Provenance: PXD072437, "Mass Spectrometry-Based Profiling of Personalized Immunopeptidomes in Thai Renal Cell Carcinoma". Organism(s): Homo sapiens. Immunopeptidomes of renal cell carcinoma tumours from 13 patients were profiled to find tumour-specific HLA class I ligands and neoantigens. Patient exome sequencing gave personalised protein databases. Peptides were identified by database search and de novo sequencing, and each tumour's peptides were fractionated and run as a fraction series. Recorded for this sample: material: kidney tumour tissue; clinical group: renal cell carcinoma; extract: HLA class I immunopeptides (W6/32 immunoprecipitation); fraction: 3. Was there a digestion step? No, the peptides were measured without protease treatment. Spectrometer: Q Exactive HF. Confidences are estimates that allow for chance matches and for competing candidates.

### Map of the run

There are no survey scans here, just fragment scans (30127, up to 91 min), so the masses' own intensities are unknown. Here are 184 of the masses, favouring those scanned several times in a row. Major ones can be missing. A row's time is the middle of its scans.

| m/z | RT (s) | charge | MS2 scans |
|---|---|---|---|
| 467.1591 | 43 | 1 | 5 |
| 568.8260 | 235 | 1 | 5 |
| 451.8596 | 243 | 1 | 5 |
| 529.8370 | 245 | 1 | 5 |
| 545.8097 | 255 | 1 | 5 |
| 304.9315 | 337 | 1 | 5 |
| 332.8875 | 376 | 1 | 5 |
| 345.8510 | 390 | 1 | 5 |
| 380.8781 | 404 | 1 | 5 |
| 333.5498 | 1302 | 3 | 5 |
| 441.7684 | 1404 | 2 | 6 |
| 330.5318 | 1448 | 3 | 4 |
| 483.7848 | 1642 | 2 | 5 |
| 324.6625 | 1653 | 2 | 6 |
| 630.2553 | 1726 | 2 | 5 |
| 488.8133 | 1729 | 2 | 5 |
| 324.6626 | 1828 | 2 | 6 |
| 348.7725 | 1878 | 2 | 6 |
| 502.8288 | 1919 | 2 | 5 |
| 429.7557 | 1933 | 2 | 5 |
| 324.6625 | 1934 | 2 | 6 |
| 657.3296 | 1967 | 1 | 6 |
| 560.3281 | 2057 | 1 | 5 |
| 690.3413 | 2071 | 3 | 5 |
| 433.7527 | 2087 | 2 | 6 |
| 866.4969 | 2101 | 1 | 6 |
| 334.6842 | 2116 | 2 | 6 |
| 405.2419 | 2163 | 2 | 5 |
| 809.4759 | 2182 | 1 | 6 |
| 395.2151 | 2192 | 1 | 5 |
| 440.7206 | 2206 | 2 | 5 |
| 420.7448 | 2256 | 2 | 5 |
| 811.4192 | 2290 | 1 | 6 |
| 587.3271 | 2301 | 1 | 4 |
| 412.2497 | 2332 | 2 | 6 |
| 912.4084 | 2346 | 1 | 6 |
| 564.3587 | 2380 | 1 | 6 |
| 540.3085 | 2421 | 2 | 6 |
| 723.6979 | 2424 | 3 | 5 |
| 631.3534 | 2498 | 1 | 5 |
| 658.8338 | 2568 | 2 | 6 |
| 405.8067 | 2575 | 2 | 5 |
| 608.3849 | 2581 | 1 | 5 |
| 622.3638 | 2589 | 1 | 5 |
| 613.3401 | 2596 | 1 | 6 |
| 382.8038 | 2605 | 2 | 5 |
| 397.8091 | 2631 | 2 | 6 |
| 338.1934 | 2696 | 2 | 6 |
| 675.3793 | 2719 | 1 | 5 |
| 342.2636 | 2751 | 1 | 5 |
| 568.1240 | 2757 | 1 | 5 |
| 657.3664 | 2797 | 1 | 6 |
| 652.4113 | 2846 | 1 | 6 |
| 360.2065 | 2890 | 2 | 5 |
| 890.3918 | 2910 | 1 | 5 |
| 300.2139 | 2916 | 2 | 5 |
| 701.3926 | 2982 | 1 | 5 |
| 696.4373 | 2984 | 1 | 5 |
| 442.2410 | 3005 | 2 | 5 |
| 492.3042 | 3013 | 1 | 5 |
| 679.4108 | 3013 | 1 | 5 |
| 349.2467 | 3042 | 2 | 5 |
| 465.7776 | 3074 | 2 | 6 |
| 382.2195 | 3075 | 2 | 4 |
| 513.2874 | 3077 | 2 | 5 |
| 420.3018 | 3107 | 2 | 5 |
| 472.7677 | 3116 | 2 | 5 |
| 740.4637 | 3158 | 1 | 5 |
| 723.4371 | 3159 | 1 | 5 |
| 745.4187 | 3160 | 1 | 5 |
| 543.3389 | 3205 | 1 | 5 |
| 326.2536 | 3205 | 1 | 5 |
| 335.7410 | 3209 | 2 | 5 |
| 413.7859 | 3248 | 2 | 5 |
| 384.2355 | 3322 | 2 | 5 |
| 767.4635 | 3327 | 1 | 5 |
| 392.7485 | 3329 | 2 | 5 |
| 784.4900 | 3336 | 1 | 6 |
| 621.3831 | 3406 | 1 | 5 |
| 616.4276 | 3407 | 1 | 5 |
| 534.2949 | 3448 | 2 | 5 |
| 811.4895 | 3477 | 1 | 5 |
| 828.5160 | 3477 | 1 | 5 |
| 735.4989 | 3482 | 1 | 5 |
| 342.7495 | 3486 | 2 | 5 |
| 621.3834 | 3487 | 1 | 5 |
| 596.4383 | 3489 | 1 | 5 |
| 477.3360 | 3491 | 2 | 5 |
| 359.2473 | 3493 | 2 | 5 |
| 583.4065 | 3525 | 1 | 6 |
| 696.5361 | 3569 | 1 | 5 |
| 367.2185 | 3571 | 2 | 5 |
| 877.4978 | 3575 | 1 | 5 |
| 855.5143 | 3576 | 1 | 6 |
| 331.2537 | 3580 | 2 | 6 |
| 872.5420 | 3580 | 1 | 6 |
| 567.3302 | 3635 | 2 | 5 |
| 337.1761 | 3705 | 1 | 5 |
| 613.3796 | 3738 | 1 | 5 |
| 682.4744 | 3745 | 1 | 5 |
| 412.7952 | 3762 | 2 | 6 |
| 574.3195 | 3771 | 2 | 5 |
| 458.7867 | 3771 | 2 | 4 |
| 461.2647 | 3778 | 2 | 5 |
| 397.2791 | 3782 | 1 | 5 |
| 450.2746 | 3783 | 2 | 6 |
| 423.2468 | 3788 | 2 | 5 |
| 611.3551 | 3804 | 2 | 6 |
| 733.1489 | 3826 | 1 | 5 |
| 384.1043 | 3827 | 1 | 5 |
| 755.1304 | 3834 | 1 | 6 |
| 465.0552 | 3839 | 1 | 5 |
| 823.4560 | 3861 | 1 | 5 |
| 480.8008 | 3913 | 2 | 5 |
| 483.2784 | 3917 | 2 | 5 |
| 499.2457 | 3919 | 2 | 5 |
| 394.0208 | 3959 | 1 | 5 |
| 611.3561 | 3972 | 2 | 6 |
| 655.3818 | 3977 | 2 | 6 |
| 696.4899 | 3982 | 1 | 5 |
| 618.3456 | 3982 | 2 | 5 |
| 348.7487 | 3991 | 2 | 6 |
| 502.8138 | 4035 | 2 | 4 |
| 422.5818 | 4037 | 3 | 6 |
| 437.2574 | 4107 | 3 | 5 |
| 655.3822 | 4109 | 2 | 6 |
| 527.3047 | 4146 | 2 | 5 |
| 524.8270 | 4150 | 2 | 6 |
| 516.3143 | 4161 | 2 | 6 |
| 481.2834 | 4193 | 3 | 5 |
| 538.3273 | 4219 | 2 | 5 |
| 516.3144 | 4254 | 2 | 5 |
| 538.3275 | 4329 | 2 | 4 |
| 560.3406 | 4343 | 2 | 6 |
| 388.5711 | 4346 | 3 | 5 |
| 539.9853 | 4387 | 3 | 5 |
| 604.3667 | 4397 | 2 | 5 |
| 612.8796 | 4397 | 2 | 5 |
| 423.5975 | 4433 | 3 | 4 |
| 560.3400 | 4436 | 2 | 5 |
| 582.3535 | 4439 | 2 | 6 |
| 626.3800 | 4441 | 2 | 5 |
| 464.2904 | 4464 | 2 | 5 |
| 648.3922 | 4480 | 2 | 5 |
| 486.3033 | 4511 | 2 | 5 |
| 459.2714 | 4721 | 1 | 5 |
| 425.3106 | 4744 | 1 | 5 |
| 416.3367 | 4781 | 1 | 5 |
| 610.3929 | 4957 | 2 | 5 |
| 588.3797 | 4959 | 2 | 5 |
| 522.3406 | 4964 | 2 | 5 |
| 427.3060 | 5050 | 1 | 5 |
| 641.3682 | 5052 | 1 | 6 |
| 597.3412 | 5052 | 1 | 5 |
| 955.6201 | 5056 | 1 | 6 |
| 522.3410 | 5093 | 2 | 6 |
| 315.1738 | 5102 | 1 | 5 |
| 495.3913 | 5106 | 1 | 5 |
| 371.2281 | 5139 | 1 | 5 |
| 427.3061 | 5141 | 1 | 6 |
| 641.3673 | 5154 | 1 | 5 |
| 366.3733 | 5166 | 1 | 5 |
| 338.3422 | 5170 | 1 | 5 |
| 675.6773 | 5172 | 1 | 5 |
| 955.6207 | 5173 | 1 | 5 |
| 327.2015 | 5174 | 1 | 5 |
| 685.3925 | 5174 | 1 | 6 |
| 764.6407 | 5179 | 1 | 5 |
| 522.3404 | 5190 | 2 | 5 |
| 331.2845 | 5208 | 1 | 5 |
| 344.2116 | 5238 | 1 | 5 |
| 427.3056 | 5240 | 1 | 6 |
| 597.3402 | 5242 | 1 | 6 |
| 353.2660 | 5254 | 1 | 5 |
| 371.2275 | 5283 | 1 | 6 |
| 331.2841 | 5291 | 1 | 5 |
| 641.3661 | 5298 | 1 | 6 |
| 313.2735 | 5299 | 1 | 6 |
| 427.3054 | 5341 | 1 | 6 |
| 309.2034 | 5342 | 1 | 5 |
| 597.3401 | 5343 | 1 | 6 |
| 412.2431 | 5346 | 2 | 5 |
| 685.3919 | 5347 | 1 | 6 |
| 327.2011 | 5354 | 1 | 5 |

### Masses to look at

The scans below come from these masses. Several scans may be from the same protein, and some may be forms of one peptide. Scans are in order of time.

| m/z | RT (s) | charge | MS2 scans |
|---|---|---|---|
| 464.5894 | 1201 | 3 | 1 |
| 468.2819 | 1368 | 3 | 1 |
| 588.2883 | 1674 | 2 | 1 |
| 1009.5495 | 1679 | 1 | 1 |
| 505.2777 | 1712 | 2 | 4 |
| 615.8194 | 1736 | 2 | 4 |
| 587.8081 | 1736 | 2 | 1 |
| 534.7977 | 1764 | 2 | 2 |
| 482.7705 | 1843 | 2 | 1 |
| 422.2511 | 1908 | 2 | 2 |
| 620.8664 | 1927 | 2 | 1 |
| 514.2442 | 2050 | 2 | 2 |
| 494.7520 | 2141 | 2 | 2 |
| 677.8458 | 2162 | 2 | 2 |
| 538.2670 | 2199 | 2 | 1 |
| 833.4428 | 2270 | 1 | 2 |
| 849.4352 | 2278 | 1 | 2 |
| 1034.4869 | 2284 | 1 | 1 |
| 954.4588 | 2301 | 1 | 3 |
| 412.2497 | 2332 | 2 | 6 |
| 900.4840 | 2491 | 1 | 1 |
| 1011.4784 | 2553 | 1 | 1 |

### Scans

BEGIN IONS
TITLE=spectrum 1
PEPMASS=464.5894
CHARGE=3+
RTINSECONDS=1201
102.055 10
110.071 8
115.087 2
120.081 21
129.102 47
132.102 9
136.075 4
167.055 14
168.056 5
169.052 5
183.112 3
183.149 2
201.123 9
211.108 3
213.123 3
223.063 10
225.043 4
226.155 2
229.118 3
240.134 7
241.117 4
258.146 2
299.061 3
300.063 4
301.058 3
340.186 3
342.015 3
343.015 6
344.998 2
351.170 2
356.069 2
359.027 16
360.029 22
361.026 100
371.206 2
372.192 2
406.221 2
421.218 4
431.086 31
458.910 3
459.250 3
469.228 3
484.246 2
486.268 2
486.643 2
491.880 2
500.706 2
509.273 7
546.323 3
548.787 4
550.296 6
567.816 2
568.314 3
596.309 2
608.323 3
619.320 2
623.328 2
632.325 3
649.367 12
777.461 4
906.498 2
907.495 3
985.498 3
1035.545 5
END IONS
Ions assigned:
y1 +L 132.102
y4 +RDF 550.296
y5 +V 649.367
y6 +K 777.461
y7 +E 906.498
y8 +E 1035.545
y9(2+) +V 567.816
y10(2+) +E 632.325
b2 +KE 258.146
y8-18(2+) 509.273
y10-18(2+) 623.328
b2-18 240.134
b2-17 241.117
b3-17 340.186
b4-17 469.228
b9-17(2+) 548.787
parent-17(3+) 458.910
int VRD 371.206
immonium E 102.055
immonium F 120.081
y9(2+)+i 568.314
Best hit: KEVEEKVRDFL, very strong
Protein: Torsin-1A-interacting protein 1 (TOR1AIP1, Q5JTV8)

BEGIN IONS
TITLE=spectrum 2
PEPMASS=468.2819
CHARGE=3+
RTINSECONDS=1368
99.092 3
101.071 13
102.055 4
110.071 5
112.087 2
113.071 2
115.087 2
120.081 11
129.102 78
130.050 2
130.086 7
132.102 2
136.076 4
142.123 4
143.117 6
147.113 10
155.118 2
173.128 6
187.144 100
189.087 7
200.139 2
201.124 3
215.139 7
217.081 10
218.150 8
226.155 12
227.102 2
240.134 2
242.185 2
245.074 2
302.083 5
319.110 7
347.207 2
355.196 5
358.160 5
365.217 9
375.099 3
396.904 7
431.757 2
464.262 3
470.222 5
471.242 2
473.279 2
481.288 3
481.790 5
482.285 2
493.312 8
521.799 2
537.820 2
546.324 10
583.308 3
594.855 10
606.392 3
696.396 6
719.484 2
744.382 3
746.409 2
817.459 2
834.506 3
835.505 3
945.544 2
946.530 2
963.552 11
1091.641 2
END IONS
Ions assigned:
y1 +K 147.113
y2 +A 218.150
y3 +F 365.217
y4 +K 493.312
y5 +I 606.392
y6 +L 719.484
y7 +D 834.506
y8 +E 963.552
y8(2+) 482.285
y9 +K 1091.641
y9(2+) 546.324
y10(2+) +P 594.855
y10(3+) 396.904
b2 +TL 215.139
y1-18 129.102
y1-17 130.086
y2-18 200.139
y2-17 201.124
y3-18 347.207
y8-18 945.544
y8-17 946.530
y8-18(2+) 473.279
y9-17(2+) 537.820
a2 187.144
int ED-28 217.081
int PK 226.155
int IK 242.185
int ED 245.074
int PKE 355.196
int EDL 358.160
int PKED 470.222
int EDLI 471.242
int PKEDL 583.308
int PKEDLI 696.396
immonium E 102.055
immonium F 120.081
y7+i 835.505
Best hit: TLPKEDLIKFAK, very strong
Protein: GRIP and coiled-coil domain-containing protein 2 (GCC2, Q8IWJ2)

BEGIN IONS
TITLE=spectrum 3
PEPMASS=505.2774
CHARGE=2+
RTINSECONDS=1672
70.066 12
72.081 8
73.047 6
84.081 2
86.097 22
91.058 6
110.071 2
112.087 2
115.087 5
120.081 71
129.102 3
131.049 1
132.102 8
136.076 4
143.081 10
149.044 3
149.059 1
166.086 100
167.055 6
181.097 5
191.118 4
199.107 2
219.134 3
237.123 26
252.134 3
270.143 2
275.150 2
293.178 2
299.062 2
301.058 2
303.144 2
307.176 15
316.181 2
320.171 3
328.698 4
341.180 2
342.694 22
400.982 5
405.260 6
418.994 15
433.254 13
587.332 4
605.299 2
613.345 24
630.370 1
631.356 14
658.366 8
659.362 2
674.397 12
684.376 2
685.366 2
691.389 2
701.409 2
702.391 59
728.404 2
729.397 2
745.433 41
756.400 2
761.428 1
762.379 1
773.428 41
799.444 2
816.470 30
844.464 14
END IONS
Ions assigned:
y1 +F 166.086
y2 +A 237.123
b2 +RY 320.171
b3 +I 433.254
b5 +PT 631.356
b5(2+) 316.181
b6 +A 702.391
b7 +A 773.428
b8 +A 844.464
b2-17 303.144
b5-18 613.345
b5-18(2+) 307.176
b6-18 684.376
b6-17 685.366
b6-18(2+) 342.694
b7-17 756.400
a3 405.260
a6 674.397
a7 745.433
a8 816.470
int AA-28 115.087
int AA 143.081
int PT-18 181.097
int PT 199.107
int PTA-18 252.134
int PTA 270.143
int PTAA 341.180
immonium P 70.066
immonium L/I 86.097
immonium R-17 112.087
immonium F 120.081
immonium Y 136.076
Best hit: RYIPTAAAF, very strong
Protein: Protein transport protein Sec61 subunit alpha isoform 1 (SEC61A1, P61619) (or a close relative)

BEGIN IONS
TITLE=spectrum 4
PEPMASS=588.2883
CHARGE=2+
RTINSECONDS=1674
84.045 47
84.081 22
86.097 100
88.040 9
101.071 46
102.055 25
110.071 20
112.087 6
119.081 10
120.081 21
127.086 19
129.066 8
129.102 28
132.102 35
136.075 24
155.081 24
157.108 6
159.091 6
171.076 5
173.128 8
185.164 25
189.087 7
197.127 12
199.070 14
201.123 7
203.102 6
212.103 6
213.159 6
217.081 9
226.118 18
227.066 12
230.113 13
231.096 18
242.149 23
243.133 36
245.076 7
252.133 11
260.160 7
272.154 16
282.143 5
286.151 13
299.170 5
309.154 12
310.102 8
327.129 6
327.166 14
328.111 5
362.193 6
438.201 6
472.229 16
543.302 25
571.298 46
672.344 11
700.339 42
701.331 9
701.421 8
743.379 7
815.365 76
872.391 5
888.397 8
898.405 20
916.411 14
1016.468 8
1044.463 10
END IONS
Ions assigned:
y1 +L 132.102
y2 +Q 260.160
b2 +RE 286.151
b3 +W 472.229
b4 +V 571.298
b5 +E 700.339
b6 +D 815.365
b7 +T 916.411
b8 +Q 1044.463
y2-18 242.149
y2-17 243.133
b7-18 898.405
a4 543.302
a5 672.344
immonium E-18 84.045
immonium L/I 86.097
immonium D 88.040
immonium Q 101.071
immonium E 102.055
immonium R-17 112.087
immonium W 159.091
Best hit: REWVEDTQL, very strong
Protein: Axonemal dynein light intermediate polypeptide 1 (DNALI1, O14645)

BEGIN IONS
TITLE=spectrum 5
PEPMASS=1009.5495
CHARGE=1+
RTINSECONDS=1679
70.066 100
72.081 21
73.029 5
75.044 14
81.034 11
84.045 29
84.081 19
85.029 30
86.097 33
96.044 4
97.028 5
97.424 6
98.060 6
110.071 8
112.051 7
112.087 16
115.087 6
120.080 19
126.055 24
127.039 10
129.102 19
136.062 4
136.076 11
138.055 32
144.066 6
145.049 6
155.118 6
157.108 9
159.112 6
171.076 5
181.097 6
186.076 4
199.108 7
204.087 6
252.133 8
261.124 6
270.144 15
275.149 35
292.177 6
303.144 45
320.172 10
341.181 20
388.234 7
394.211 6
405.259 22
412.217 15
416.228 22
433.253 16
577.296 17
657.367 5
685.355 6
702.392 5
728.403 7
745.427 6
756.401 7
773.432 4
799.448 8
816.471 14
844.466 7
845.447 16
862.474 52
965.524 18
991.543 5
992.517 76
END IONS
The same neutral mass as scan 3, in a different charge state and at about the same time. The peaks in common include that scan's b2, b3, b6, b7 and b8.
Ions assigned:
y6 577.296
b2 +RY 320.172
b3 +I 433.253
b6 +PTA 702.392
b7 +A 773.432
b8 +A 844.466
b6-17 685.355
b7-17 756.401
a2 292.177
a3 405.259
a8 816.471
parent-18 991.543
parent-17 992.517
int PTA-18 252.133
int PTA 270.144
int PTAA 341.181
int PTAAA 412.217
immonium P 70.066
immonium L/I 86.097
immonium R-17 112.087
immonium F 120.080
immonium Y 136.076
Best hit: RYIPTAAAF, very strong
Protein: Protein transport protein Sec61 subunit alpha isoform 1 (SEC61A1, P61619) (or a close relative)

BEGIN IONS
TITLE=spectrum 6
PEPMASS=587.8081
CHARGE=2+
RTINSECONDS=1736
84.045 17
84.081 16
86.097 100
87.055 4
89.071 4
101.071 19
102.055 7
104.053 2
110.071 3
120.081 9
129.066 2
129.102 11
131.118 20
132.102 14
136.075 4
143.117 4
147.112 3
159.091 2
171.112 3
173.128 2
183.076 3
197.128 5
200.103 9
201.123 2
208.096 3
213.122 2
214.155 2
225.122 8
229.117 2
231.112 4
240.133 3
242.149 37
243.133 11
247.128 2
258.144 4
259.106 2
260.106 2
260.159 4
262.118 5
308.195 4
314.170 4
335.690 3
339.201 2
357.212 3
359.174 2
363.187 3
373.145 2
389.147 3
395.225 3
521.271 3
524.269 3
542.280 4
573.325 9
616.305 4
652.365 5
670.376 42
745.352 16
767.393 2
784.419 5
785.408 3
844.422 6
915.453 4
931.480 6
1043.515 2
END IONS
Ions assigned:
y1 +L 132.102
y2 +Q 260.159
b2 +KE 258.144
b3 +V 357.212
b5 +MQ 616.305
b6 +E 745.352
b7 +V 844.422
b8 +A 915.453
b9 +Q 1043.515
y2-18 242.149
y2-17 243.133
y3-17 314.170
y5-17 542.280
b2-18 240.133
b3-18 339.201
int VMQ 359.174
int MQE 389.147
immonium E-18 84.045
immonium K-17 84.081
immonium L/I 86.097
immonium Q 101.071
immonium E 102.055
immonium M 104.053
Best hit: KEVMQEVAQL, very strong
Protein: Serine--tRNA ligase, cytoplasmic (SARS1, P49591)

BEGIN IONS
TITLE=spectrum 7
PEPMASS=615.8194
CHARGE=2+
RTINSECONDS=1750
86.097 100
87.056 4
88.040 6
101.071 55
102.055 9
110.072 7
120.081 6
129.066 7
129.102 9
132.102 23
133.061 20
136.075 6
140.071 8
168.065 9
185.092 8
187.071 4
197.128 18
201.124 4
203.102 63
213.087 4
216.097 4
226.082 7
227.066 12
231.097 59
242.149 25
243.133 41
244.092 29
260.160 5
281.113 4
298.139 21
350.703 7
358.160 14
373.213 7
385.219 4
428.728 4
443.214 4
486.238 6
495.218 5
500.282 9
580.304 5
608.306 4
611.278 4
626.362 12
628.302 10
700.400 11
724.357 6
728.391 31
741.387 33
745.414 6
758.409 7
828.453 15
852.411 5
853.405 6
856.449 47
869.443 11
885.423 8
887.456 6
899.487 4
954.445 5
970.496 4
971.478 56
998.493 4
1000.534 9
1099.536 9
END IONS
Ions assigned:
y1 +L 132.102
y2 +Q 260.160
y7 887.456
y8 +I 1000.534
b2 +TE 231.097
b4 +IR 500.282
b6 +DL 728.391
b7 +Q 856.449
b7(2+) 428.728
b8 +D 971.478
b8(2+) 486.238
b9 +Q 1099.536
y2-18 242.149
y2-17 243.133
y3-17 358.160
y7-18 869.443
b2-18 213.087
b8-17 954.445
a2 203.102
a6 700.400
a7 828.453
int QD-28 216.097
int QD 244.092
int IRD 385.219
immonium L/I 86.097
immonium D 88.040
immonium Q 101.071
immonium E 102.055
Best hit: TEIRDLQDQL, very strong
Protein: Cingulin-like protein 1 (CGNL1, Q0VF96)

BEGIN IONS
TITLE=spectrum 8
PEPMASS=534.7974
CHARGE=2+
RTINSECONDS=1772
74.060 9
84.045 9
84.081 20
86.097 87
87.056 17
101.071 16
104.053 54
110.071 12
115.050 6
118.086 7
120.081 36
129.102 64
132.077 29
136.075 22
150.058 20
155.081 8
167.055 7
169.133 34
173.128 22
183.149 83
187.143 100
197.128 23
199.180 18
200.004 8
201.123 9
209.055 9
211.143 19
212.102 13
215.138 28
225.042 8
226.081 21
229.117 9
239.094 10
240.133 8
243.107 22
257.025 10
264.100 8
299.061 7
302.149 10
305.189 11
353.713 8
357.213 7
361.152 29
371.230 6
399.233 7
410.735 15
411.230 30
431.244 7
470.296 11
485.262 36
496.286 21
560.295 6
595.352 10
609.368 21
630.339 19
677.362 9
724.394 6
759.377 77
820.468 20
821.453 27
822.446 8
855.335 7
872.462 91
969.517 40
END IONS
Ions assigned:
y1 +M 150.058
y2 +N 264.100
y3 +P 361.152
y5 +RI 630.339
y6 +E 759.377
y7 +I 872.462
y8 +P 969.517
y8(2+) 485.262
b2 +VP 197.128
b5 +IER 595.352
a2 169.133
int IER 399.233
int PIER 496.286
int PIERI 609.368
immonium E-18 84.045
immonium L/I 86.097
immonium N 87.056
immonium M 104.053
Best hit: VPIERIPNM, very strong
Protein: Zinc finger protein 354C (ZNF354C, Q86Y25)

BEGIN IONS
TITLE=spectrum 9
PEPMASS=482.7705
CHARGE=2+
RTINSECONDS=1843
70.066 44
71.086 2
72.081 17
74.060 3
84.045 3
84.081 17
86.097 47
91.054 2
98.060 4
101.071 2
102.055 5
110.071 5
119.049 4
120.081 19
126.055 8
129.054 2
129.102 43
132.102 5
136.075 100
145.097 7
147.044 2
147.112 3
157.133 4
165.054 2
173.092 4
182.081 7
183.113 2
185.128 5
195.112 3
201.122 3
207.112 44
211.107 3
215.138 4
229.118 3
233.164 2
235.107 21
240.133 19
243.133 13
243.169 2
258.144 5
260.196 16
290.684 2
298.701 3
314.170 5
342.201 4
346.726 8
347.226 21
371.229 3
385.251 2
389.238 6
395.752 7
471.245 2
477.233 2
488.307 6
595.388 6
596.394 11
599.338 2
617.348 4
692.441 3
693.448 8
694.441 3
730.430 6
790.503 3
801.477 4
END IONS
Ions assigned:
y1 +I 132.102
y2 +K 260.196
y3 +E 389.238
y4 +V 488.307
y5 +E 617.348
y6 +L 730.430
b2 +YA 235.107
b4 +LE 477.233
y2-17 243.169
y3-18 371.229
y5-18 599.338
a2 207.112
int AL-28 157.133
int AL 185.128
int EV-28 201.122
int EV-18 211.107
int LE-28 215.138
int EV 229.118
int EK-18 240.133
int LE 243.133
int EK 258.144
int ALE 314.170
int LEV 342.201
int LEVE 471.245
immonium V 72.081
immonium E-18 84.045
immonium K-17 84.081
immonium L/I 86.097
immonium E 102.055
immonium Y 136.075
Best hit: YALEVEKI, very strong
Protein: ATP-citrate synthase (ACLY, P53396)

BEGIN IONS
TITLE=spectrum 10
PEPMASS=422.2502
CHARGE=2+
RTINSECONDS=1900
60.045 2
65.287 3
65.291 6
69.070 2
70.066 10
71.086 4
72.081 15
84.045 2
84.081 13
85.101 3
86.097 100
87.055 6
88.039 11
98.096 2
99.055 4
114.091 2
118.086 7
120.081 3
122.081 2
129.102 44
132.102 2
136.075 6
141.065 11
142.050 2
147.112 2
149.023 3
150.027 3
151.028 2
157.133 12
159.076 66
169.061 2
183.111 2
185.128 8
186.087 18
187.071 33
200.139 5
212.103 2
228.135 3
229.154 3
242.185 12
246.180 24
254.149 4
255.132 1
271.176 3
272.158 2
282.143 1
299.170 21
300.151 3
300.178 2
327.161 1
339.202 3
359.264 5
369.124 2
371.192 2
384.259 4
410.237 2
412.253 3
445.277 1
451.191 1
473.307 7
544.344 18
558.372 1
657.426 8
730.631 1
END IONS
Ions assigned:
y1 +V 118.086
y2 +K 246.180
y3 +L 359.264
y4 +N 473.307
y5 +A 544.344
y6 +L 657.426
b2 +DA 187.071
b3 +L 300.151
b4 +A 371.192
y2-17 229.154
b2-18 169.061
b3-18 282.143
a1 88.039
a2 159.076
a3 272.158
int AL-28 157.133
int AL 185.128
int AN 186.087
int NL-28 200.139
int NL 228.135
int LK 242.185
int LAN 299.170
int LANL 412.253
immonium V 72.081
immonium K-17 84.081
immonium L/I 86.097
immonium N 87.055
Best hit: DALANLKV, very strong
Protein: Serine--tRNA ligase, cytoplasmic (SARS1, P49591)

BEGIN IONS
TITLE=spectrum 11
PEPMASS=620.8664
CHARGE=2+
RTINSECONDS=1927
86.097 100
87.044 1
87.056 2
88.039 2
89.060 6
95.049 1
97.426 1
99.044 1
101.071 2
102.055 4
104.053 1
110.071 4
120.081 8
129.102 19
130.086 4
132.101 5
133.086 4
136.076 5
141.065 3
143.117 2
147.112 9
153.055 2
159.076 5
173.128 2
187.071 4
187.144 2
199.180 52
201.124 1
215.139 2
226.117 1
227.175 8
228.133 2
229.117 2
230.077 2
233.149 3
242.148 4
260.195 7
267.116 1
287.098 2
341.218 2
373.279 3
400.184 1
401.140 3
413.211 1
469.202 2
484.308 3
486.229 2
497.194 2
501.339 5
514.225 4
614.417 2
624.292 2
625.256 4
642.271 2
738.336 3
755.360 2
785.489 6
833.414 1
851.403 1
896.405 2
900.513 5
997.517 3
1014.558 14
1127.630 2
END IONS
Ions assigned:
y1 +K 147.112
y2 +L 260.195
y3 +I 373.279
y4 +Q 501.339
y5 +I 614.417
y7 +GN 785.489
y8 +D 900.513
y9 +N 1014.558
y10 +I 1127.630
b2 +II 227.175
b3 +N 341.218
y1-18 129.102
y1-17 130.086
y4-17 484.308
y9-17 997.517
a2 199.180
int IN 228.133
int ND 230.077
int IQ 242.148
int NDG 287.098
int INDG 400.184
int NDGN 401.140
int GNIQ 413.211
immonium L/I 86.097
immonium N 87.056
immonium D 88.039
immonium Q 101.071
Best hit: IINDGNIQILK, very strong
Protein: KATNB1-like protein 1 (KATNBL1, Q9H079)

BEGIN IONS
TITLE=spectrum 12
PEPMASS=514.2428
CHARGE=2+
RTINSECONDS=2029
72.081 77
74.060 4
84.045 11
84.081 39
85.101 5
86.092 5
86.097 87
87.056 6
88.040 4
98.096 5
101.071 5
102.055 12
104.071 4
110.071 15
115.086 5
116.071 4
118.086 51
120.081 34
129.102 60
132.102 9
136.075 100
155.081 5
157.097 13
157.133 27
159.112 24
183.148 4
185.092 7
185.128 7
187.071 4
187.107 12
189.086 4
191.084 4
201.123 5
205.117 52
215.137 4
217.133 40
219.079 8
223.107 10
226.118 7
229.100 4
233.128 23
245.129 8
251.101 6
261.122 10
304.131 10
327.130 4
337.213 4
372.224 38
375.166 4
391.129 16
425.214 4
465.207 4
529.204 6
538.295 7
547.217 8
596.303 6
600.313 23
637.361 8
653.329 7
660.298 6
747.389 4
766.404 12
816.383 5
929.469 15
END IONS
Ions assigned:
y1 +V 118.086
y2 +S 205.117
b2 +GV 157.097
b3 +M[Oxidation] 304.131
b4 +A 375.166
b6 +GD 547.217
b7 +I 660.298
y2-18 187.107
b6-18 529.204
b7-64 596.303
a2 129.102
int M[Oxidation]A-28 191.084
int M[Oxidation]A 219.079
int YS-28 223.107
int YS 251.101
int M[Oxidation]AGD 391.129
immonium V 72.081
immonium L/I 86.097
immonium D 88.040
immonium Y 136.075
Best hit: GVM[Oxidation]AGDIYSV, very strong
Protein: Perilipin-2 (PLIN2, Q99541)

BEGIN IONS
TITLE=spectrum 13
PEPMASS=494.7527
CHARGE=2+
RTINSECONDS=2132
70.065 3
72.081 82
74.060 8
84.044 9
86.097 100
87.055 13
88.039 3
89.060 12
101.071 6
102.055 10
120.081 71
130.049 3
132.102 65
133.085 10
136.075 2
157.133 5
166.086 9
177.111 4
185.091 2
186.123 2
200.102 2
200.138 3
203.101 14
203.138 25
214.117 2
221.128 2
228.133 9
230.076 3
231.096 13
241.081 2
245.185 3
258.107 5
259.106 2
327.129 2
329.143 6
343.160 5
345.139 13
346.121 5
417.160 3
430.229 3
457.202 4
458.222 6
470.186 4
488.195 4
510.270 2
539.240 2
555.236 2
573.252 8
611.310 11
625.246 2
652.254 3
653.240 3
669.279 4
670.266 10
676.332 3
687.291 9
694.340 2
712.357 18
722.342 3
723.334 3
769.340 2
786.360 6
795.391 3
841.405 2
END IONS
Ions assigned:
y1 +L 132.102
y2 +A 203.138
b2 +TE 231.096
b3 +N 345.139
b4 +L 458.222
b5 +D 573.252
b6 +N 687.291
b7 +V 786.360
b3-18 327.129
b5-18 555.236
b6-18 669.279
b6-17 670.266
b7-17 769.340
a1 74.060
a2 203.101
a4 430.229
int NV-28 186.123
int NL-28 200.138
int NV 214.117
int NL 228.133
int DN 230.076
int DNV 329.143
int NLD 343.160
int NLDN 457.202
immonium V 72.081
immonium E-18 84.044
immonium L/I 86.097
immonium N 87.055
immonium D 88.039
immonium E 102.055
Best hit: TENLDNVAL, very strong
Protein: Ankyrin-2 (ANK2, Q01484)

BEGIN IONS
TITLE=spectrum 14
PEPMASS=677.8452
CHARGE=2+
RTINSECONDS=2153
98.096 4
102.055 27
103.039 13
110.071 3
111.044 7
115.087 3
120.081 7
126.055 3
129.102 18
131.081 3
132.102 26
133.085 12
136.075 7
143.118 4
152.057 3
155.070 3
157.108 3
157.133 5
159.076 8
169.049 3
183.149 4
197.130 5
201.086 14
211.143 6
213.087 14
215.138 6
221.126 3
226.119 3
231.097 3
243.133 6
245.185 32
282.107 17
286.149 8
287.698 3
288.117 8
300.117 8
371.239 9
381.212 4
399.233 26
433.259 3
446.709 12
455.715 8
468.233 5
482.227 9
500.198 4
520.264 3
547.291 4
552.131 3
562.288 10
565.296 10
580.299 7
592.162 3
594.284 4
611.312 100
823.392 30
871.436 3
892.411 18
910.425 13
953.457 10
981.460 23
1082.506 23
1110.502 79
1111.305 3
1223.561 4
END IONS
Ions assigned:
y1 +L 132.102
y2 +L 245.185
b2 +RE 286.149
b3 +I 399.233
b5 +PD 611.312
b7 +PD 823.392
b8 +S 910.425
b8(2+) 455.715
b9 +A 981.460
b10 +E 1110.502
b5-17 594.284
b8-18 892.411
b8-18(2+) 446.709
b9-18(2+) 482.227
a3 371.239
a10 1082.506
int SA-28 131.081
int SA 159.076
int IP-28 183.149
int AE 201.086
int IP 211.143
int PD 213.087
int EI-28 215.138
int EI 243.133
int PDS-18 282.107
int SAE 288.117
int PDS 300.117
int PDSAE 500.198
immonium E 102.055
Best hit: REIPDPDSAELL, very strong
Protein: WD repeat-containing protein 13 (WDR13, Q9H1Z4)

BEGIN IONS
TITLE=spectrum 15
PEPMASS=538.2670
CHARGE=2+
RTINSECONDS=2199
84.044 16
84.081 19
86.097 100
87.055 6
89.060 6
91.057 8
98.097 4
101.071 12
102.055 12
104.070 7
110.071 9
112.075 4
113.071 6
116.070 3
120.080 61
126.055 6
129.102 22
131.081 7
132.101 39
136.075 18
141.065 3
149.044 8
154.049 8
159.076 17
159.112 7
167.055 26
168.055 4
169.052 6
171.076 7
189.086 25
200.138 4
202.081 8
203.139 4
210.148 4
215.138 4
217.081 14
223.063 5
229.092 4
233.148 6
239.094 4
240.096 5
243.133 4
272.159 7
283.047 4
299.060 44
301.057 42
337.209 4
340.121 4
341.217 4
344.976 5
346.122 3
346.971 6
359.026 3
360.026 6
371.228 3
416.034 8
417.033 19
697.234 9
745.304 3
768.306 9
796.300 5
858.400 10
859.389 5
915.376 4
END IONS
Ions assigned:
y1 +L 132.101
y2 +T 233.148
b2 +SE 217.081
b3 +E 346.122
y2-18 215.138
y3-18 272.159
y4-18 371.228
a2 189.086
immonium E-18 84.044
immonium L/I 86.097
immonium N 87.055
immonium E 102.055
Best hit: SEENNLVGTL, strong
Protein: Pre-rRNA-processing protein TSR1 homolog (TSR1, Q2NL82)

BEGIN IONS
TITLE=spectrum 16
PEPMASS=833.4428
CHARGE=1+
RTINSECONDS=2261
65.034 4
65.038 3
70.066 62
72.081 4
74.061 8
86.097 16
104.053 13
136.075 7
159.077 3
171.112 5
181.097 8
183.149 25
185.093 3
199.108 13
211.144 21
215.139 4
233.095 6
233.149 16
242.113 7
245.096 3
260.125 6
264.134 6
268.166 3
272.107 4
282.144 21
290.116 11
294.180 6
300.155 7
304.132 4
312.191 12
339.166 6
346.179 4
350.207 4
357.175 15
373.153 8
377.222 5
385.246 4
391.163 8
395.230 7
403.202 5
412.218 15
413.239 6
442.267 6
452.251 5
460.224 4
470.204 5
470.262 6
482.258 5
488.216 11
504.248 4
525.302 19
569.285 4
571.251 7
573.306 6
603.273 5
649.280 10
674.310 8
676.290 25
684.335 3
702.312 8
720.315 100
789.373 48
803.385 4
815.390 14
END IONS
Ions assigned:
y2 +TI 233.149
b2 +LP 211.144
b3 +T 312.191
b4 +T 413.239
b5 +G 470.262
y2-18 215.139
y3-18 346.179
y4-18 403.202
y5-18 504.248
b4-18 395.230
b5-18 452.251
b7-18 684.335
a2 183.149
a4 385.246
a5 442.267
int TTG-18 242.113
int TTG 260.125
int TGM-18 272.107
int PTT-18 282.144
int TGM 290.116
int PTT 300.155
int PTTG 357.175
int TTGM 391.163
int PTTGM 488.216
immonium P 70.066
immonium T 74.061
immonium L/I 86.097
immonium M 104.053
Best hit: LPTTGMTI, very strong
Protein: Rho guanine nucleotide exchange factor 7 (ARHGEF7, Q14155)

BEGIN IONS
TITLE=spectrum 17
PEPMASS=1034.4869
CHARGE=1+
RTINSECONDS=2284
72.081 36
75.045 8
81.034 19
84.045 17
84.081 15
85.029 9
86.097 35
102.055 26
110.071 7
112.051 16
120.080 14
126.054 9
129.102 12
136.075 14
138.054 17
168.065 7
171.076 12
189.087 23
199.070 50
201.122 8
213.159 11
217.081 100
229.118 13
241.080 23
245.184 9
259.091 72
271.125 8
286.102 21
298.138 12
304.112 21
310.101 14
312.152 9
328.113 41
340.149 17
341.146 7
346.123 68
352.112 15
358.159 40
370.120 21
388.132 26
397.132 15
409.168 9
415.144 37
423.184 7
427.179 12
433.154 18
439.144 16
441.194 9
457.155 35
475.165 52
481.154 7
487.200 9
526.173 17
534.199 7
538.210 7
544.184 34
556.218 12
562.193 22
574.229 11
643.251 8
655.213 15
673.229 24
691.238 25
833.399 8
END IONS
Ions assigned:
y2 +LL 245.184
b2 +SE 217.081
b3 +S 304.112
b4 +E 433.154
b5 +E 562.193
b6 +E 691.238
b4-18 415.144
b5-18 544.184
b6-18 673.229
a2 189.087
a5 534.199
int ESE-18 328.113
int EEV-18 340.149
int ESE 346.123
int EEV 358.159
int EEE-18 370.120
int EEE 388.132
int ESEE 475.165
int EEEV 487.200
immonium V 72.081
immonium E-18 84.045
immonium L/I 86.097
immonium E 102.055
Best hit: SESEEEVLL, strong
Protein: Diphosphoinositol polyphosphate phosphohydrolase 1 (NUDT3, O95989)

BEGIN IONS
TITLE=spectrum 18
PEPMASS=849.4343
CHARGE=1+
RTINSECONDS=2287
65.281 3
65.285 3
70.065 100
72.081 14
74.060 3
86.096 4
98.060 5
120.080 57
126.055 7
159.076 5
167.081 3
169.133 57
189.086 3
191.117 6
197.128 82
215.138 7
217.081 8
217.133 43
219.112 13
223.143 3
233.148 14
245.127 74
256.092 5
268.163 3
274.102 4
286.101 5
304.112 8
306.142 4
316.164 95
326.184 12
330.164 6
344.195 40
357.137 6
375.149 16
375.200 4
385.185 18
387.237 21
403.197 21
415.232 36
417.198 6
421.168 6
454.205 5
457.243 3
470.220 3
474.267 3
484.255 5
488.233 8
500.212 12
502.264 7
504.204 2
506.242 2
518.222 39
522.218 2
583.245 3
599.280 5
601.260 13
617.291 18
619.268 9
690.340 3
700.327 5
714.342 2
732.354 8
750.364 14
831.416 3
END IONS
Ions assigned:
y2 +TI 233.148
y5 +ASD 506.242
y7 +PF 750.364
b2 +VP 197.128
b3 +F 344.195
b4 +A 415.232
b5 +S 502.264
b6 +D 617.291
y2-18 215.138
y3-18 330.164
y4-18 417.198
y5-18 488.233
y7-18 732.354
b5-18 484.255
b6-18 599.280
b7-18 700.327
a2 169.133
a4 387.237
a5 474.267
parent-18 831.416
int AS 159.076
int DT-28 189.086
int FA-28 191.117
int DT 217.081
int PF-28 217.133
int FA 219.112
int PF 245.127
int ASD-18 256.092
int ASD 274.102
int SDT-18 286.101
int SDT 304.112
int FAS 306.142
int PFA 316.164
int ASDT 375.149
int PFAS 403.197
int FASD 421.168
int PFASD 518.222
int PFASDT 619.268
immonium P 70.065
immonium V 72.081
immonium T 74.060
immonium L/I 86.096
immonium F 120.080
Best hit: VPFASDTI, very strong
Protein: Protocadherin gamma-B2 (PCDHGB2, Q9Y5G2)

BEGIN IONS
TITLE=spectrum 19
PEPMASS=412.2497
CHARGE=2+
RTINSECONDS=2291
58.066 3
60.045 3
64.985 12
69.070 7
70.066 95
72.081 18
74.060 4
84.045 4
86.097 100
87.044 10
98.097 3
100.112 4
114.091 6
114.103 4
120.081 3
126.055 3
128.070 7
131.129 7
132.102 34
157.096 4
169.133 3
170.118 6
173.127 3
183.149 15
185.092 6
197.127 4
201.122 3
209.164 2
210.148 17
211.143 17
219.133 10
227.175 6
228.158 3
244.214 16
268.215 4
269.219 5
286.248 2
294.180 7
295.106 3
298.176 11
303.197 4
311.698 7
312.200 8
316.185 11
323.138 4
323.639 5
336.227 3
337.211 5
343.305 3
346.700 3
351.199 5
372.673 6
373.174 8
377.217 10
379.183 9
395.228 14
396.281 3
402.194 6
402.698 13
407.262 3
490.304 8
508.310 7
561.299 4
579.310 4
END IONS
Ions assigned:
y1 +I 132.102
y2 +S 219.133
y3 +P 316.185
b2 +IP 211.143
b4 +PV 407.262
b5 +T 508.310
y1-18 114.091
y2-18 201.122
y3-18 298.176
b5-18 490.304
a2 183.149
int PS-28 157.096
int PV-28 169.133
int PS 185.092
int PV 197.127
int PPV 294.180
int PPVT 395.228
int PPVTPS 579.310
immonium S 60.045
immonium P 70.066
immonium V 72.081
immonium T 74.060
immonium L/I 86.097
Best hit: IPPVTPSI, strong
Protein: Arrestin domain-containing protein 4 (ARRDC4, Q8NCT1)

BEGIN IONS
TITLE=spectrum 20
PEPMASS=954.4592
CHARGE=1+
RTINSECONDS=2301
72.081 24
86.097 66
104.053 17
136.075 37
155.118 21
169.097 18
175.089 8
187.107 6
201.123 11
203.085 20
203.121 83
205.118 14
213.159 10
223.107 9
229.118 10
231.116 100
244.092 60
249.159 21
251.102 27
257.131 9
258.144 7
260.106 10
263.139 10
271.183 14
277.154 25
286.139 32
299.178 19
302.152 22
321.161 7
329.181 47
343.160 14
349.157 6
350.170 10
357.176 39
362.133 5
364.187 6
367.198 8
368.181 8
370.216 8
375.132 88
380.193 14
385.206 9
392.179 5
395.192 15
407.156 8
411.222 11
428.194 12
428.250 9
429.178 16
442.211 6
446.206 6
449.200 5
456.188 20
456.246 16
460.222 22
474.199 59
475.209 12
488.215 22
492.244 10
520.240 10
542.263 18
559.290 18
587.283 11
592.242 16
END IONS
Against scan 12, this peptide measures about 73.02 Da lighter. Recurring here: that scan's y2. Moved by the same mass: that scan's b3 to 231.116 (b2 here), b4 to 302.152 (b3 here), b6 to 474.199 (b5 here), b7 to 587.283 (b6 here).
Ions assigned:
y2 +SV 205.118
y3 +Y 368.181
b2 +VM 231.116
b3 +A 302.152
b5 +GD 474.199
b6 +I 587.283
y2-18 187.107
y3-18 350.170
b5-18 456.188
a2 203.121
a5 446.206
a6 559.290
int AGD 244.092
int MAG 260.106
int GDI 286.139
int AGDI 357.176
int IYS 364.187
int MAGD 375.132
int DIY 392.179
int GDIY 449.200
immonium V 72.081
immonium L/I 86.097
immonium M 104.053
immonium Y 136.075
Best hit: VMAGDIYSV, very strong
Protein: Perilipin-2 (PLIN2, Q99541)

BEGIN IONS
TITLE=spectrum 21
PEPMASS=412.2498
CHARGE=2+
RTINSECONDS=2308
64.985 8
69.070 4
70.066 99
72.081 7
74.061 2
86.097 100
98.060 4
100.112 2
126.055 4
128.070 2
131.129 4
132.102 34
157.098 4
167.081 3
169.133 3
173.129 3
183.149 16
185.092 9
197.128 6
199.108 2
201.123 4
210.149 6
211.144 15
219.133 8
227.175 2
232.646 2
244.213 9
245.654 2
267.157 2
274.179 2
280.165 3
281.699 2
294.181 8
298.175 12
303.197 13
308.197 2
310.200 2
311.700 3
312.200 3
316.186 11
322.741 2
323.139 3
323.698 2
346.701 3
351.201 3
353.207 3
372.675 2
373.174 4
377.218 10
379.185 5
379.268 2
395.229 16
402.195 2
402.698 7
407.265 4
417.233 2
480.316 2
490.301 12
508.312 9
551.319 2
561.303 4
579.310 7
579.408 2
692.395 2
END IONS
Same precursor as scan 19 and at about the same time. Recurring here: that scan's b2, b4, b5, y1, y2 and y3.
Ions assigned:
y1 +I 132.102
y2 +S 219.133
y3 +P 316.186
y4 +T 417.233
b2 +IP 211.144
b3 +P 308.197
b4 +V 407.265
b5 +T 508.312
b7 +PS 692.395
y2-18 201.123
y3-18 298.175
b5-18 490.301
a2 183.149
a4 379.268
a5 480.316
int PS-28 157.098
int PS-18 167.081
int PV-28 169.133
int PS 185.092
int PV 197.128
int TP 199.108
int PPV 294.181
int PPVT 395.229
int PPVTPS 579.310
immonium P 70.066
immonium V 72.081
immonium T 74.061
immonium L/I 86.097
Best hit: IPPVTPSI, very strong
Protein: Arrestin domain-containing protein 4 (ARRDC4, Q8NCT1)

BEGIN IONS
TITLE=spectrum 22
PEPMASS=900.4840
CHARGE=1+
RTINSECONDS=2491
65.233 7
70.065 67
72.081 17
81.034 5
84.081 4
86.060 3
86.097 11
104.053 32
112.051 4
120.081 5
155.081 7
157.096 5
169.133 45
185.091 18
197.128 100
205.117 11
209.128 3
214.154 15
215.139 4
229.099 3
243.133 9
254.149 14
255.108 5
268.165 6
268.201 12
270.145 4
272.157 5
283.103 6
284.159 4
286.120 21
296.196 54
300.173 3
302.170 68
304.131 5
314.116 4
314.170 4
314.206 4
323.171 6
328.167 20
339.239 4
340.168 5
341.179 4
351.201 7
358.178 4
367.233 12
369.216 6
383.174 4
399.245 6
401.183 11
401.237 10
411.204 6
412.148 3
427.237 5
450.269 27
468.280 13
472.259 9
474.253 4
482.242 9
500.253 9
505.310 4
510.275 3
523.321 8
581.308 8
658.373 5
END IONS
Ions assigned:
y2 +SV 205.117
y3 +P 302.170
y4 +V 401.237
b3 +ATM 304.131
b4 +P 401.183
b5 +V 500.253
y3-18 284.159
b4-18 383.174
b5-18 482.242
b6-18 581.308
a5 472.259
int PVV 296.196
int MPV 328.167
int MPVV 427.237
immonium P 70.065
immonium V 72.081
immonium M 104.053
Best hit: ATMPVVPSV, very strong
Protein: Endophilin-B2 (SH3GLB2, Q9NR46)

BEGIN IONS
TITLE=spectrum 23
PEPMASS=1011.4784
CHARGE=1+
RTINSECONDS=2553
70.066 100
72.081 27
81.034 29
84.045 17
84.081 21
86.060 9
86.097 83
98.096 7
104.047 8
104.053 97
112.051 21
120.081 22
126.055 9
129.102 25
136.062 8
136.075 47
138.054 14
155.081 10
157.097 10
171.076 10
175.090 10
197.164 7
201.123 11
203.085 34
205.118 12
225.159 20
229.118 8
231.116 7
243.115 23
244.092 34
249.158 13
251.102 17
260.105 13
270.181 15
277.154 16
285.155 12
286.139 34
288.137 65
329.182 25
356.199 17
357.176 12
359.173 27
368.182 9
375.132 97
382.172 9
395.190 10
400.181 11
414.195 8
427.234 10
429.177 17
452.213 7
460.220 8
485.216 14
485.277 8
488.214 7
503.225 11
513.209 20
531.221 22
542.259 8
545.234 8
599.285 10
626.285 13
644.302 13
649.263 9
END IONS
Relative to scan 12, the neutral mass is about 16.00 Da lighter. Shared peaks include that scan's b2 and y2. Shifted by that mass: that scan's b3 to 288.137, b4 to 359.173, b6 to 531.221, b7 to 644.302.
Ions assigned:
y2 +SV 205.118
y3 +Y 368.182
b2 +GV 157.097
b3 +M 288.137
b4 +A 359.173
b6 +GD 531.221
b7 +I 644.302
b6-18 513.209
a2 129.102
a6 503.225
int AGD 244.092
int MAG 260.105
int GDI 286.139
int AGDI 357.176
int MAGD 375.132
immonium V 72.081
immonium L/I 86.097
immonium M 104.053
immonium Y 136.075
Best hit: GVMAGDIYSV, very strong
Protein: Perilipin-2 (PLIN2, Q99541)

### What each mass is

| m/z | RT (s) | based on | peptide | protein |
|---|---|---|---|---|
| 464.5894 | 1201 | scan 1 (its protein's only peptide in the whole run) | KEVEEKVRDFL | TOR1AIP1 (rests on one peptide) |
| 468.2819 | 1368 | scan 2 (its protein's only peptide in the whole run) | TLPKEDLIKFAK | GCC2 (rests on one peptide) |
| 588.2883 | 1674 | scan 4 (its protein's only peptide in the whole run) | REWVEDTQL | DNALI1 (rests on one peptide) |
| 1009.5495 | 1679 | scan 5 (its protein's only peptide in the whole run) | RYIPTAAAF | SEC61A1 (or a close relative) (rests on one peptide) |
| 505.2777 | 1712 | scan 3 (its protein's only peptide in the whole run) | RYIPTAAAF | SEC61A1 (or a close relative) (rests on one peptide) |
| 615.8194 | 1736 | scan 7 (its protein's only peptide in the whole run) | TEIRDLQDQL | CGNL1 (rests on one peptide) |
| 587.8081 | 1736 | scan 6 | KEVMQEVAQL | SARS1 |
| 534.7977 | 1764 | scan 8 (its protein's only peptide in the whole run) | VPIERIPNM | ZNF354C (rests on one peptide) |
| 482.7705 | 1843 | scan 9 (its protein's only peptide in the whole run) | YALEVEKI | ACLY (rests on one peptide) |
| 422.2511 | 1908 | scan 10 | DALANLKV | SARS1 |
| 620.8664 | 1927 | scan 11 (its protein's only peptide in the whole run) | IINDGNIQILK | KATNBL1 (rests on one peptide) |
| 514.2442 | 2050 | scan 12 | GVM[Oxidation]AGDIYSV | PLIN2 |
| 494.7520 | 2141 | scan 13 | TENLDNVAL | ANK2 |
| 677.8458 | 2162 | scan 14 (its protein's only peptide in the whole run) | REIPDPDSAELL | WDR13 (rests on one peptide) |
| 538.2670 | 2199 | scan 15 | SEENNLVGTL | TSR1 |
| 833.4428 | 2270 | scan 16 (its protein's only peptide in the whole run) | LPTTGMTI | ARHGEF7 (rests on one peptide) |
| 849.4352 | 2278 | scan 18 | VPFASDTI | PCDHGB2 |
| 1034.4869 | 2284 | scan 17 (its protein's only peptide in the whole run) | SESEEEVLL | NUDT3 (rests on one peptide) |
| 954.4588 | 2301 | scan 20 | VMAGDIYSV | PLIN2 |
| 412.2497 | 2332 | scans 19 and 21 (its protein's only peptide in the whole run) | IPPVTPSI | ARRDC4 (rests on one peptide) |
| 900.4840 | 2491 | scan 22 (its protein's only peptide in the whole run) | ATMPVVPSV | SH3GLB2 (rests on one peptide) |
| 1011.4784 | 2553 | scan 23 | GVMAGDIYSV | PLIN2 |

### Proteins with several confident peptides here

- Scans 6 and 10: 2 peptides of Serine--tRNA ligase, cytoplasmic (SARS1, P49591). These scans cover residues 93-100 and 231-240 of its 514 residues.
- Scans 12, 20 and 23: 2 peptides of Perilipin-2 (PLIN2, Q99541). These scans cover residues 347-356 of its 437 residues.